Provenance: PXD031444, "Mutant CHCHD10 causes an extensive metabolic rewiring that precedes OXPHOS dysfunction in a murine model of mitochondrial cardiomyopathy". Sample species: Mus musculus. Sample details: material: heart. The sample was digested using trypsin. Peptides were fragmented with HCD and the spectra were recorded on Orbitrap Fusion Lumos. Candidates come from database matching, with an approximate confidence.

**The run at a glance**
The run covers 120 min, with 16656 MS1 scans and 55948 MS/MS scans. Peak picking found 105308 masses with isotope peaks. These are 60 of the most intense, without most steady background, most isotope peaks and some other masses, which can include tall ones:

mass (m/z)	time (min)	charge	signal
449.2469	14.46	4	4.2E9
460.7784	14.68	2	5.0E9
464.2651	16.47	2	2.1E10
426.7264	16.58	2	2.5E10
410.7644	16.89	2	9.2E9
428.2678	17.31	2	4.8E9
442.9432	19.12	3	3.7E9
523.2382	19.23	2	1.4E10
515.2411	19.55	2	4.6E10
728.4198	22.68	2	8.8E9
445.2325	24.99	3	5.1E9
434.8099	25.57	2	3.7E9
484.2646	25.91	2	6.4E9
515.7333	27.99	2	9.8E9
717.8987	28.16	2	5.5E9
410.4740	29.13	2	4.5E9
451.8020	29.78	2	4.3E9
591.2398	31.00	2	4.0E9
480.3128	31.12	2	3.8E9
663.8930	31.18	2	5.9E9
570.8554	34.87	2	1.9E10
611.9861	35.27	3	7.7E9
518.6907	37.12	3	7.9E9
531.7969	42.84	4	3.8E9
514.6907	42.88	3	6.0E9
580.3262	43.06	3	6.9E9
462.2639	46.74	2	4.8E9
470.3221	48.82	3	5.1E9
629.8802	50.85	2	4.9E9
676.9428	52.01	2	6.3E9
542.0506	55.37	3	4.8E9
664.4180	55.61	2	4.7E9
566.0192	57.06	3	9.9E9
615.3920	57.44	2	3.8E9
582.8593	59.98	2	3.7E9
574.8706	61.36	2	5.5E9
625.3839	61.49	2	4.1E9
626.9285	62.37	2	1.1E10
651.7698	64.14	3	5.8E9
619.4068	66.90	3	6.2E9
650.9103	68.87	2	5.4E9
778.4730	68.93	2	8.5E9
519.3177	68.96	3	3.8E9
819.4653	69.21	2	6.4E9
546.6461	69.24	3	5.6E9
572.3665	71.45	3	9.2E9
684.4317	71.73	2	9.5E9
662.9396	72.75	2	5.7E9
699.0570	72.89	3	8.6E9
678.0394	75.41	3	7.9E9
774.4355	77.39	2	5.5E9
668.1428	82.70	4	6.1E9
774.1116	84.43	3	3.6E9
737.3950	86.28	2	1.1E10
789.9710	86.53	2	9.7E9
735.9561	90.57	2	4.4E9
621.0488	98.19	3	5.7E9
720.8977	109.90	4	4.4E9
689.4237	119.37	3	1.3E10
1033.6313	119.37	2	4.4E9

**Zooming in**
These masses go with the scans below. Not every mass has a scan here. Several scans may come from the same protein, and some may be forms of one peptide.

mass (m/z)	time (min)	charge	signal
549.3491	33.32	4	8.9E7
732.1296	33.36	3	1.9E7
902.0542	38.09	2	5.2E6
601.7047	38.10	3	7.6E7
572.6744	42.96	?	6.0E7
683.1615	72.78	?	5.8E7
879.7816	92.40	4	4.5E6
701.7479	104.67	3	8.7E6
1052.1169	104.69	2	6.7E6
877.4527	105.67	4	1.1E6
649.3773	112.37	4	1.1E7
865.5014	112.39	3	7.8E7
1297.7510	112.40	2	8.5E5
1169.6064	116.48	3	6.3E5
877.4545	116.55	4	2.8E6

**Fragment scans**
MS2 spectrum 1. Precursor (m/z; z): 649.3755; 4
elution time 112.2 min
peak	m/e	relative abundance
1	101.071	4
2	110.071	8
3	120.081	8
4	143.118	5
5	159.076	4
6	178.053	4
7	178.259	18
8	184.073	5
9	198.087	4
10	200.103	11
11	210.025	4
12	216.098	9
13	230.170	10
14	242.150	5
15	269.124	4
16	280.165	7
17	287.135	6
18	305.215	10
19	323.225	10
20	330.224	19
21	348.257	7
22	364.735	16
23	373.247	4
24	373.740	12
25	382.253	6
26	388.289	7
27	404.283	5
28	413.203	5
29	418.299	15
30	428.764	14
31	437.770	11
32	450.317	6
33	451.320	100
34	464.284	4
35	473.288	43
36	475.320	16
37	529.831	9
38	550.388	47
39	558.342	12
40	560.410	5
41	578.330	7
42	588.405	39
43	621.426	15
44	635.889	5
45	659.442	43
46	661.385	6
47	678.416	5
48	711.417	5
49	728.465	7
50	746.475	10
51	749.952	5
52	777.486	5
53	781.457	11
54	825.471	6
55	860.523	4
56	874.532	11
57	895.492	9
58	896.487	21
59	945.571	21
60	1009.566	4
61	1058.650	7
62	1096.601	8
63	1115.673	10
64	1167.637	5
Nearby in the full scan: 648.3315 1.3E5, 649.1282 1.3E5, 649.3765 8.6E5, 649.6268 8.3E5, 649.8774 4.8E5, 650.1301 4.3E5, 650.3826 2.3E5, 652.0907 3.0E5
Candidate: (tmtpro)-IGIASQALGIAQASLDC(cam)AVK(tmtpro) (confidence 0.99)
Protein: Short-chain specific acyl-CoA dehydrogenase, mitochondrial (Acads, Q07417)
Ion assignments:
y1: 451.320
y2: 550.388
b4: 659.442
b3: 588.405
b7: 945.571
y5: 896.487
b2: 475.320
b1: 418.299
y3: 621.426
b6: 874.532
y4: 781.457
int. QA: 200.103
tag ion: 305.215
b9: 1115.673
b5: 746.475
int. SQ: 216.098
y7: 1096.601
b8: 1058.650
b5-H2O: 728.465
int. ASQ: 287.135
y13++: 825.471
a3: 560.410
int. GIA: 242.150
y8: 1167.637
Q immonium: 101.071
int. ASQ-H2O: 269.124
int. SQ-H2O: 198.087
int. AS: 159.076
y6: 1009.566

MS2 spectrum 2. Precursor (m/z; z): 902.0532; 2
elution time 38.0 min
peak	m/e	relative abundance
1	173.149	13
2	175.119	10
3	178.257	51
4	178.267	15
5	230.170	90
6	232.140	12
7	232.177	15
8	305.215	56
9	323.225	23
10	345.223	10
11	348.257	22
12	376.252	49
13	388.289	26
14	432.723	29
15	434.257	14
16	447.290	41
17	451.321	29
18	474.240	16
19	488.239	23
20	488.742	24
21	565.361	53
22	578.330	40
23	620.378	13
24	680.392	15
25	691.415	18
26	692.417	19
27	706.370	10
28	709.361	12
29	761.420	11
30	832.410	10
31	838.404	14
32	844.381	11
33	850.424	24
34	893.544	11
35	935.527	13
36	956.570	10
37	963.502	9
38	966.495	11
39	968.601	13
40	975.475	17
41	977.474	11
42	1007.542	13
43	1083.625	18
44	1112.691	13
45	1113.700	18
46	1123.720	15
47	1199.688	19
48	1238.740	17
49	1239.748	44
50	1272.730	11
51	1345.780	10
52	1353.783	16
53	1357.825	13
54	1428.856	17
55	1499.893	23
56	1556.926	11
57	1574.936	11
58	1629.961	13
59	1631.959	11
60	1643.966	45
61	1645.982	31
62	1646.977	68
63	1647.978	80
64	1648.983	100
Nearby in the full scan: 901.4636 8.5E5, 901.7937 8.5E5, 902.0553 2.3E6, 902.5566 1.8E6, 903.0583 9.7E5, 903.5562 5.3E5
Candidate: (tmtpro)-AAMLK(tmtpro)DNK(tmtpro) (confidence 0.99)
Protein: Short-chain specific acyl-CoA dehydrogenase, mitochondrial (Acads, Q07417)
Ion assignments:
tag ion: 305.215
y2: 565.361
b1: 376.252
b2: 447.290
b3: 578.330
y1: 451.321
a1: 348.257
b4: 691.415
b6: 1238.740
y3: 680.392
b5: 1123.720
y4: 1112.691
precursor-NH3++: 893.544

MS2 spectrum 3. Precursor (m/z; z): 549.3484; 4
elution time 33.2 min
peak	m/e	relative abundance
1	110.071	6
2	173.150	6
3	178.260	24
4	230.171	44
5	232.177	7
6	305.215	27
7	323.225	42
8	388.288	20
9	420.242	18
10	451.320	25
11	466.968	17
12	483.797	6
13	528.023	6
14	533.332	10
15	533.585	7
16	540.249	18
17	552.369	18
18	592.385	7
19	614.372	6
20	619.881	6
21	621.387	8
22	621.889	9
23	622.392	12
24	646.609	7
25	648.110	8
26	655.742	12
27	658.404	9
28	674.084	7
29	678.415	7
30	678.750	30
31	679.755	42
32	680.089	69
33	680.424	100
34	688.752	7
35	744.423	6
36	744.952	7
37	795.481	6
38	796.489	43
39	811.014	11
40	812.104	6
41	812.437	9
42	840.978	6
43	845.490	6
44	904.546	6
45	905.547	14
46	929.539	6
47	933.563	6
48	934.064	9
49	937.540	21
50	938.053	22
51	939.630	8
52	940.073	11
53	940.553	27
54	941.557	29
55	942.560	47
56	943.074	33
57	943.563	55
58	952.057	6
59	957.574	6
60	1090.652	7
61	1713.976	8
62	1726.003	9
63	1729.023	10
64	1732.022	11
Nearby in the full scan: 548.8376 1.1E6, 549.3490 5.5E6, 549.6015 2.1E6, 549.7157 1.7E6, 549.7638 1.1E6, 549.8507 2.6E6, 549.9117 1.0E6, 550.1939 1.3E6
Candidate: (tmtpro)-DNK(tmtpro)K(tmtpro)PFTK(tmtpro) (confidence 0.90)
Protein: Short-chain specific acyl-CoA dehydrogenase, mitochondrial (Acads, Q07417)
Ion assignments:
y4: 796.489
tag ion: 305.215
y1: 451.320
y2: 552.369
b1: 420.242
b4+++: 466.968
y7+++: 592.385
b3++: 483.797

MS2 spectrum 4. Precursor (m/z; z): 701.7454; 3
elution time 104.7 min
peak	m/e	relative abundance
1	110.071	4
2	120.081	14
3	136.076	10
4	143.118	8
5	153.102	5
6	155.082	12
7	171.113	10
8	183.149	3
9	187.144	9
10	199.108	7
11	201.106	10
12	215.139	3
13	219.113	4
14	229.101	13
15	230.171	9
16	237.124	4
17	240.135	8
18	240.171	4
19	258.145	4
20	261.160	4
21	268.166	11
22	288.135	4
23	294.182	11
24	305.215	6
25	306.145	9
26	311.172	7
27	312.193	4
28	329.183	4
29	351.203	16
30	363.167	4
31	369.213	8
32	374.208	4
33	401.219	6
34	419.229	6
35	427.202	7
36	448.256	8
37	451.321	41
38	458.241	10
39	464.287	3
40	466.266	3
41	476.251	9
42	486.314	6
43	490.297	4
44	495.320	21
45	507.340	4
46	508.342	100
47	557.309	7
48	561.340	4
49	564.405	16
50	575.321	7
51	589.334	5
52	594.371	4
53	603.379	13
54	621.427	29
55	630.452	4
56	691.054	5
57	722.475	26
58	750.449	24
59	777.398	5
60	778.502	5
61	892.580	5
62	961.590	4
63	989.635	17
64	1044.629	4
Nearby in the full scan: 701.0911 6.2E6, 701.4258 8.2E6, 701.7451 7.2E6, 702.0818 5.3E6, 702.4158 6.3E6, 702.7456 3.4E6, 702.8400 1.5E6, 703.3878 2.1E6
Candidate: GISAFLVPMPTPGLTLGK(tmtpro) (confidence 0.99)
Protein: Short-chain specific acyl-CoA dehydrogenase, mitochondrial (Acads, Q07417)
Ion assignments:
y2: 508.342
y1: 451.321
y3: 621.427
y4: 722.475
y7++: 495.320
y7: 989.635
F immonium: 120.081
int. PM: 229.101
int. PG: 155.082
int. PGL: 268.166
b2: 171.113
b5-H2O: 458.241
int. PM-CO: 201.106
int. SAF: 306.145
b5: 476.251
int. LT-CO: 187.144
a2: 143.118
a5: 448.256
b3-H2O: 240.135
int. TPGL: 369.213
b4-H2O: 311.172
int. PMPT: 427.202
int. PT: 199.108
int. ISAF: 419.229
tag ion: 305.215
y7-H2O++: 486.314
y6: 892.580
b2-H2O: 153.102
b6: 589.334
int. SAF-H2O: 288.135
int. AF: 219.113
b4: 329.183
int. FL: 261.160
b3: 258.145
a6: 561.340
y9++: 594.371
int. LT: 215.139
int. PTPGL: 466.266

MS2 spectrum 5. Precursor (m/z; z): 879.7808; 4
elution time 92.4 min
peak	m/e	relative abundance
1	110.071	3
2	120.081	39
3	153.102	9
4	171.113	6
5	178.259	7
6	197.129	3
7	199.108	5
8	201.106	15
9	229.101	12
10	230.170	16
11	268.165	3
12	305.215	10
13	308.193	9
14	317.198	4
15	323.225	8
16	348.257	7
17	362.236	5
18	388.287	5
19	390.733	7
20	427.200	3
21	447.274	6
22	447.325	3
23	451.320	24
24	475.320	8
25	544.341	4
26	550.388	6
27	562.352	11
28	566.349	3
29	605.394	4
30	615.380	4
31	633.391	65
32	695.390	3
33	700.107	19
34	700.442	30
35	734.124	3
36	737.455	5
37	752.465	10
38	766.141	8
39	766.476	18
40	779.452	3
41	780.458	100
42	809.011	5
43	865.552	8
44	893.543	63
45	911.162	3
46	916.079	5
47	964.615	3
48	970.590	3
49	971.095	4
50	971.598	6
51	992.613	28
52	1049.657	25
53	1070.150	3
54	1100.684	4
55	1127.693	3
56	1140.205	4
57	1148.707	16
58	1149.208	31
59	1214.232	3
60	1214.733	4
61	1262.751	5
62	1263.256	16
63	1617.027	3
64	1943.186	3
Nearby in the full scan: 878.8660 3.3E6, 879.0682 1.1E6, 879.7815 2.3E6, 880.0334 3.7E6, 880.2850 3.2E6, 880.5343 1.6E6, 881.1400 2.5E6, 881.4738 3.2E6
Candidate: (tmtpro)-GISAFLVPMPTPGLTLGK(tmtpro)K(tmtpro)EDK(tmtpro) (confidence 0.99)
Protein: Short-chain specific acyl-CoA dehydrogenase, mitochondrial (Acads, Q07417)
Ion assignments:
b5: 780.458
b4: 633.391
b6: 893.543
F immonium: 120.081
y13++ iso1: 1149.208
y11+++ iso1: 700.442
b7: 992.613
y11++: 1049.657
y1: 451.320
y11+++: 700.107
y13+++ iso1: 766.476
y13++: 1148.707
int. PM-CO: 201.106
int. PM: 229.101
b3: 562.352
a5: 752.465
tag ion: 305.215
y13+++: 766.141
y7++: 865.552
b2: 475.320
int. GL: 171.113
int. PT: 199.108
b1: 362.236
y8++: 916.079
y15++: 1262.751
y6++: 809.011
y14++ iso1: 1214.733
b3-H2O: 544.341
a4: 605.394
b4-H2O: 615.380
a2: 447.325
y3: 695.390
a7: 964.615
int. PGL: 268.165
y4: 1127.693
int. PMPT: 427.200
int. VP: 197.129
y2: 566.349
y6: 1617.027
y14++: 1214.232

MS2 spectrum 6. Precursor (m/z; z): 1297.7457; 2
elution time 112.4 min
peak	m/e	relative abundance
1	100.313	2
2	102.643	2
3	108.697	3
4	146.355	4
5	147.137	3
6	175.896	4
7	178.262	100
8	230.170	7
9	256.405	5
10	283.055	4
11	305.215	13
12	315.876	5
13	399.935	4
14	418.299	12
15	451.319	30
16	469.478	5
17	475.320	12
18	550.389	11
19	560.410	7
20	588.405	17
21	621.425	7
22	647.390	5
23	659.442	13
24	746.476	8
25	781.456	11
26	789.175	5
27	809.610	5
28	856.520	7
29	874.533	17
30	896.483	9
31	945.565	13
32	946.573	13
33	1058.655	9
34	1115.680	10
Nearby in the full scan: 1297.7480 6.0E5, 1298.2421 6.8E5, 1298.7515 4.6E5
The same neutral mass as scan 1, in a different charge state and at about the same time. The peaks in common include scan 1's b7, b8, b9, y1, y2, y3, y4 and y5.
Candidate: (tmtpro)-IGIASQALGIAQASLDC(cam)AVK(tmtpro) (confidence 0.99)
Protein: Short-chain specific acyl-CoA dehydrogenase, mitochondrial (Acads, Q07417)
Ion assignments:
y1: 451.319
b6: 874.533
b3: 588.405
b7 iso1: 946.573
tag ion: 305.215
b7: 945.565
b4: 659.442
b2: 475.320
b1: 418.299
y2: 550.389
y4: 781.456
b9: 1115.680
b8: 1058.655
y5: 896.483
b5: 746.476
b6-H2O: 856.520
y3: 621.425
a3: 560.410

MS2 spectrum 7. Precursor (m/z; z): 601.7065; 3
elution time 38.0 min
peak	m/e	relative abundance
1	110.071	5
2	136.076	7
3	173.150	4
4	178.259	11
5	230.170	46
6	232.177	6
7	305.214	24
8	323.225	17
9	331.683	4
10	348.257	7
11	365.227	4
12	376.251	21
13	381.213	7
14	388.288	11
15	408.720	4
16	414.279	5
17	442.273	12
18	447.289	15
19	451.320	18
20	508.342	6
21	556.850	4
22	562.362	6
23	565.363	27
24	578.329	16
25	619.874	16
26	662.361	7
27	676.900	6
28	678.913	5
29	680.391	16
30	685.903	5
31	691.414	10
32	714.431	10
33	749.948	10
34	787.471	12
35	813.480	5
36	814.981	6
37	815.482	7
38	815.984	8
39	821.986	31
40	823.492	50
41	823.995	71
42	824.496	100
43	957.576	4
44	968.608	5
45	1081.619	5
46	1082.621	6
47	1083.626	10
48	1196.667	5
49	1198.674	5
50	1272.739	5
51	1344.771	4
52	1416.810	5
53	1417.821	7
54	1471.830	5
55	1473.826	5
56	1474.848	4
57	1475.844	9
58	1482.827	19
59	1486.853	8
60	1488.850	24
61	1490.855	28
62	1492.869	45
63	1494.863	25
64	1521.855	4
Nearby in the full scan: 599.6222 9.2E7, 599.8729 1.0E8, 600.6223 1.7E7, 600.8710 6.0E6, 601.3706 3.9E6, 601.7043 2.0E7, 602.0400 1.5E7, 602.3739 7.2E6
Same neutral mass as scan 2, at another charge and at about the same time. Recurring here: scan 2's b1, b2, b3, b4, y1, y2 and y3.
Candidate: (tmtpro)-AAMLK(tmtpro)DNK(tmtpro) (confidence 0.99)
Protein: Short-chain specific acyl-CoA dehydrogenase, mitochondrial (Acads, Q07417)
Ion assignments:
y2: 565.363
tag ion: 305.214
b1: 376.251
y1: 451.320
b6++: 619.874
b3: 578.329
y3: 680.391
b2: 447.289
b4: 691.414
y7++: 714.431
a1: 348.257
b5++: 562.362
b7++: 676.900
y6++: 678.913
y4++: 556.850

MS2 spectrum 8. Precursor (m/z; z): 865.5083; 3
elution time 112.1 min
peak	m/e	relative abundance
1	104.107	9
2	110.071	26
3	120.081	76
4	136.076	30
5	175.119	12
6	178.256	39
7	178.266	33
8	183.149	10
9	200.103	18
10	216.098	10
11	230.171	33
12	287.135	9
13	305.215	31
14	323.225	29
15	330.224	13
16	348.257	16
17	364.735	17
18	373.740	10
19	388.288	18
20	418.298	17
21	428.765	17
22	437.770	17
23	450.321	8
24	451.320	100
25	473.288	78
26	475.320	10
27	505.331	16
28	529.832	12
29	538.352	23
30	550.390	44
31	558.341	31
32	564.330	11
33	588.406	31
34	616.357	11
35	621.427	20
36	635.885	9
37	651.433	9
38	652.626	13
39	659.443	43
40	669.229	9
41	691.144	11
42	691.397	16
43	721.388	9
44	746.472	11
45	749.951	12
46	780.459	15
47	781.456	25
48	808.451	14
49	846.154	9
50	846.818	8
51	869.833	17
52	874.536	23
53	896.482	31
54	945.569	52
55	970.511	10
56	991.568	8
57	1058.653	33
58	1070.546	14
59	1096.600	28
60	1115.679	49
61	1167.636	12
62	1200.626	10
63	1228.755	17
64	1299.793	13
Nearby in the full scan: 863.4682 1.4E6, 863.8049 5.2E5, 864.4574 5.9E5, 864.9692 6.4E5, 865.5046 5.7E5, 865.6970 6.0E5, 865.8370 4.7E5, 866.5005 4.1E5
Same neutral mass as scan 6, at another charge and at about the same time. Shared peaks include that scan's b7, b8, b9, y1, y2, y3, y4 and y5.
Candidate: (tmtpro)-IGIASQALGIAQASLDC(cam)AVK(tmtpro) (confidence 0.90)
Protein: Short-chain specific acyl-CoA dehydrogenase, mitochondrial (Acads, Q07417)
Ion assignments:
y1: 451.320
b7: 945.569
b9: 1115.679
y2: 550.390
b4: 659.443
b8: 1058.653
b3: 588.406
tag ion: 305.215
y5: 896.482
y7: 1096.600
y4: 781.456
b6: 874.536
y3: 621.427
int. QA: 200.103
b1: 418.298
b10: 1228.755
b11: 1299.793
y8: 1167.636
b5: 746.472
b2: 475.320
int. SQ: 216.098
int. ASQ: 287.135

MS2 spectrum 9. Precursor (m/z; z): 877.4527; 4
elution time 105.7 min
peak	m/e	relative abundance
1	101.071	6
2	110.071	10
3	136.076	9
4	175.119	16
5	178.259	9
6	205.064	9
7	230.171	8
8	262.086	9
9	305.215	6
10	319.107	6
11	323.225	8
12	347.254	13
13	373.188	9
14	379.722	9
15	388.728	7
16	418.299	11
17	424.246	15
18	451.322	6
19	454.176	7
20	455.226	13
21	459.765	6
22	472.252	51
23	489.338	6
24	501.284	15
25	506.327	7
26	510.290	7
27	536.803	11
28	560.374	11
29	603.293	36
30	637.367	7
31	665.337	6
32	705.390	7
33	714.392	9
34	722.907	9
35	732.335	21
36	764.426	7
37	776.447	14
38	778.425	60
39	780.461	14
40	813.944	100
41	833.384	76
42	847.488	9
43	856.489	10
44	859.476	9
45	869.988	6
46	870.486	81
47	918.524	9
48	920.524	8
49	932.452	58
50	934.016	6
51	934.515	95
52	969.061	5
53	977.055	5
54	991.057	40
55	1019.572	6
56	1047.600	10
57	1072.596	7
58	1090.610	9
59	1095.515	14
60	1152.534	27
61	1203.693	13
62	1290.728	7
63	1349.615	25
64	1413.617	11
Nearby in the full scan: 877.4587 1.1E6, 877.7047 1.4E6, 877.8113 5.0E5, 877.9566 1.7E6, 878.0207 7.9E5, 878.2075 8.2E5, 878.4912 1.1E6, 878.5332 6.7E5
Candidate: (tmtpro)-LAASEAATAISHQAIQILGGM(ox)GYVTEMPAER (confidence 0.99)
Protein: Short-chain specific acyl-CoA dehydrogenase, mitochondrial (Acads, Q07417)
Ion assignments:
b14++: 813.944
b16++: 934.515
b15++: 870.486
y7: 833.384
b13++: 778.425
y8: 932.452
y4: 472.252
b17++: 991.057
y5: 603.293
y10: 1152.534
y13-CH4SO: 1349.615
y6: 732.335
y1: 175.119
y9: 1095.515
b5: 776.447
b10: 1203.693
y4-NH3: 455.226
b1: 418.299
y13: 1413.617
b3: 560.374
H immonium: 110.071
b18++: 1047.600
b7: 918.524
int. GM(ox): 205.064
Y immonium: 136.076
int. GGM(ox): 262.086
b9: 1090.610
b6: 847.488
b12++: 714.392
b9-H2O: 1072.596
b12-H2O++: 705.390
b11: 1290.728
b8: 1019.572
int. GGM(ox)G: 319.107
b2: 489.338
tag ion: 305.215
Q immonium: 101.071

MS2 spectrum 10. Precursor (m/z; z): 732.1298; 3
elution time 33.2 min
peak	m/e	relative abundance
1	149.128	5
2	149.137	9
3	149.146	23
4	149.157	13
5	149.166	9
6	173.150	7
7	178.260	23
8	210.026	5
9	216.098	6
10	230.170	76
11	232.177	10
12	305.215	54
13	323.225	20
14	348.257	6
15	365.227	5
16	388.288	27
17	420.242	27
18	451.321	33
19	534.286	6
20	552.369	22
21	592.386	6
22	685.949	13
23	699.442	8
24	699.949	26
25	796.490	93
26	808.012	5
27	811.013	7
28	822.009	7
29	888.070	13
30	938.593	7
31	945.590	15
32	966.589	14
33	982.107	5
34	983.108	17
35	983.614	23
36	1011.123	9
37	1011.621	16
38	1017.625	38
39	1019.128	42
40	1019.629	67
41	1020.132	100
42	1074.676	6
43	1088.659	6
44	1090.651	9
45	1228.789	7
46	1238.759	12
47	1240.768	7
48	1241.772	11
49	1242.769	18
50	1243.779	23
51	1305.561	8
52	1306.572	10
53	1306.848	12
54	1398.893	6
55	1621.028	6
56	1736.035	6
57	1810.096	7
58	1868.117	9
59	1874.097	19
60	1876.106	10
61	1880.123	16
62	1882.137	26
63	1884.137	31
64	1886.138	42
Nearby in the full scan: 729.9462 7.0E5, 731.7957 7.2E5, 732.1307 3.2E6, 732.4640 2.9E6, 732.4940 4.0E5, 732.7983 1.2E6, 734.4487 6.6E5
Same neutral mass as scan 3, in a different charge state and at about the same time. The peaks in common include that scan's b1, y1, y2, y4 and y7+++.
Candidate: (tmtpro)-DNK(tmtpro)K(tmtpro)PFTK(tmtpro) (confidence 0.99)
Protein: Short-chain specific acyl-CoA dehydrogenase, mitochondrial (Acads, Q07417)
Ion assignments:
y4: 796.490
tag ion: 305.215
y1: 451.321
b1: 420.242
b4++: 699.949
y2: 552.369
b3: 966.589
y7++: 888.070
y3: 699.442
b6++: 822.009
a3: 938.593
y5: 1228.789
y7+++: 592.386
b4: 1398.893
b2: 534.286

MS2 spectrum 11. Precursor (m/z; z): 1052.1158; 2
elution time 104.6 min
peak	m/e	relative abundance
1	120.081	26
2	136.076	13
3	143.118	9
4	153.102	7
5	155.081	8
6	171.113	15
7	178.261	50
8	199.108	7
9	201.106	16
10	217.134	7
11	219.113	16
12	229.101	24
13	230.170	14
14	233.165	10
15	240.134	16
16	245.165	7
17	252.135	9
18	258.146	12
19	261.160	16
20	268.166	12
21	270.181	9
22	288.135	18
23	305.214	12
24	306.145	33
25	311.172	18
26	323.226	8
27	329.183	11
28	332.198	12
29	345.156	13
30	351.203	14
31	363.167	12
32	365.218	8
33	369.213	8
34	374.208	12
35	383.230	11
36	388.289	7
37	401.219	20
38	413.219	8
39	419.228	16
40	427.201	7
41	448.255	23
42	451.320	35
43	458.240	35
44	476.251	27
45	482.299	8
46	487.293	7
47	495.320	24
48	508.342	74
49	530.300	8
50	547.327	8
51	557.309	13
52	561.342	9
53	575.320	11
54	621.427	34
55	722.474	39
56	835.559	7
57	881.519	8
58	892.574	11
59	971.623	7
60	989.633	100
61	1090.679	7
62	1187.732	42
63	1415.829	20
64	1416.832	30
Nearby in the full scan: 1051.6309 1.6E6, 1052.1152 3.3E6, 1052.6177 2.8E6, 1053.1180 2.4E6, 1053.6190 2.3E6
The same neutral mass as scan 4, in a different charge state and at about the same time. Shared peaks include scan 4's b4, b5, y1, y2, y3, y4, y6 and y7.
Candidate: GISAFLVPMPTPGLTLGK(tmtpro) (confidence 0.80); GISAFVLPMPTPGLTLGK(tmtpro) (confidence 0.15)
Protein: Short-chain specific acyl-CoA dehydrogenase, mitochondrial (Acads, Q07417), if the peptide is right
Ion assignments under the best match:
y7: 989.633
y2: 508.342
y9: 1187.732
y4: 722.474
y1: 451.320
b5-H2O: 458.240
y3: 621.427
int. SAF: 306.145
y11 iso1: 1416.832
b5: 476.251
F immonium: 120.081
int. PM: 229.101
a5: 448.255
y11: 1415.829
b4-H2O: 311.172
int. SAF-H2O: 288.135
int. ISAF: 419.228
int. FL: 261.160
int. AF: 219.113
b3-H2O: 240.134
int. PM-CO: 201.106
b2: 171.113
b3: 258.146
int. AFL: 332.198
int. PGL: 268.166
tag ion: 305.214
b4: 329.183
y6: 892.574
int. FL-CO: 233.165
a2: 143.118
int. TPGL: 369.213
int. PG: 155.081
int. PGLTL: 482.299
int. PT: 199.108
b2-H2O: 153.102
y8: 1090.679
int. PMPT: 427.201
y7-H2O: 971.623
y5: 835.559

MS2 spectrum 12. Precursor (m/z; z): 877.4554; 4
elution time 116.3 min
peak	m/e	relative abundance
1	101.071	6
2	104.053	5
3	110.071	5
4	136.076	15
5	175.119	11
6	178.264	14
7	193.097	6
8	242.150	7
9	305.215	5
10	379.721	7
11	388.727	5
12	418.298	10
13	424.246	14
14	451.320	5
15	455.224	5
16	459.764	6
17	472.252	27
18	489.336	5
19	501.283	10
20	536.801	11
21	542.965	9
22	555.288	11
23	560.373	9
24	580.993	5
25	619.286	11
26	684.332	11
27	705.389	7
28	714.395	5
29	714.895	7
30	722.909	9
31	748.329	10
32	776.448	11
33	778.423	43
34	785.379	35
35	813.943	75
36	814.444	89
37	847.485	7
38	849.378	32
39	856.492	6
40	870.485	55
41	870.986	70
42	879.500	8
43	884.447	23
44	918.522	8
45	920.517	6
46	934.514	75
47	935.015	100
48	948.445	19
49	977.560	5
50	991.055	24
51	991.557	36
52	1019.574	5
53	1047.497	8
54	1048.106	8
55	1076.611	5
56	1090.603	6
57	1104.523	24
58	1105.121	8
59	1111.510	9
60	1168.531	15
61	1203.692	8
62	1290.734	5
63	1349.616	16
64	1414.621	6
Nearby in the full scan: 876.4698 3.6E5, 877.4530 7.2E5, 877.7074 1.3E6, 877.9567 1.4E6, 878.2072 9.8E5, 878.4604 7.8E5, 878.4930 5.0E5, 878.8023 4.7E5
The same precursor as scan 9, but 11 min later. A modification may sit on another residue here, which would move the fragments between the two sites. The peaks in common include that scan's b12++, b13++, b14++, b15++, b16++, b17++, y1 and y4.
Candidate: (tmtpro)-LAASEAATAISHQAIQILGGMGYVTEM(ox)PAER (confidence 0.99)
Protein: Short-chain specific acyl-CoA dehydrogenase, mitochondrial (Acads, Q07417)
Ion assignments:
b16++ iso1: 935.015
b14++ iso1: 814.444
b14++: 813.943
b16++: 934.514
b15++ iso1: 870.986
b15++: 870.485
b13++: 778.423
b17++ iso1: 991.557
y7-CH4SO: 785.379
y7: 849.378
y4: 472.252
b17++: 991.055
y8-CH4SO: 884.447
y8: 948.445
y13-CH4SO: 1349.616
Y immonium: 136.076
y10: 1168.531
y1: 175.119
y5: 619.286
y5-CH4SO: 555.288
b5: 776.448
y6-CH4SO: 684.332
y6: 748.329
b1: 418.298
b3: 560.373
y9: 1111.510
b10: 1203.692
b7: 918.522
b6: 847.485
b12++ iso1: 714.895
b12-H2O++: 705.389
int. IQ: 242.150
Q immonium: 101.071
b9: 1090.603
b11: 1290.734
b12++: 714.395
b2: 489.336
tag ion: 305.215
H immonium: 110.071
y4-NH3: 455.224
M immonium: 104.053
b8: 1019.574

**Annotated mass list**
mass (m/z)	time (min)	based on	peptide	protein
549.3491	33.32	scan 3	(tmtpro)-DNK(tmtpro)K(tmtpro)PFTK(tmtpro)	Acads
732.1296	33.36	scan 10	(tmtpro)-DNK(tmtpro)K(tmtpro)PFTK(tmtpro)	Acads
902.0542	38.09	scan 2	(tmtpro)-AAMLK(tmtpro)DNK(tmtpro)	Acads
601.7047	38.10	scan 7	(tmtpro)-AAMLK(tmtpro)DNK(tmtpro)	Acads
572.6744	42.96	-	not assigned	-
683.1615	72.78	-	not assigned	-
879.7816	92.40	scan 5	(tmtpro)-GISAFLVPMPTPGLTLGK(tmtpro)K(tmtpro)EDK(tmtpro)	Acads
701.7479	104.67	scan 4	GISAFLVPMPTPGLTLGK(tmtpro)	Acads
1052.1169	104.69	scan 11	GISAFLVPMPTPGLTLGK(tmtpro) (uncertain)	Acads, if the peptide is right
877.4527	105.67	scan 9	(tmtpro)-LAASEAATAISHQAIQILGGM(ox)GYVTEMPAER	Acads
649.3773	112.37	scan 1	(tmtpro)-IGIASQALGIAQASLDC(cam)AVK(tmtpro)	Acads
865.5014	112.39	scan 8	(tmtpro)-IGIASQALGIAQASLDC(cam)AVK(tmtpro)	Acads
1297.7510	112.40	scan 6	(tmtpro)-IGIASQALGIAQASLDC(cam)AVK(tmtpro)	Acads
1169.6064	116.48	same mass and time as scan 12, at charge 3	(tmtpro)-LAASEAATAISHQAIQILGGMGYVTEM(ox)PAER	Acads
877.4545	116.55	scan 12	(tmtpro)-LAASEAATAISHQAIQILGGMGYVTEM(ox)PAER	Acads

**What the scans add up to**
- Scans 1, 2, 3, 4, 5, 6, 7, 8, 9, 10 and 12: 6 peptides of Short-chain specific acyl-CoA dehydrogenase, mitochondrial (Acads, Q07417). These scans cover residues 209-230, 273-292, 331-343 and 350-380 of its 412 residues. Scan 11 may belong here too.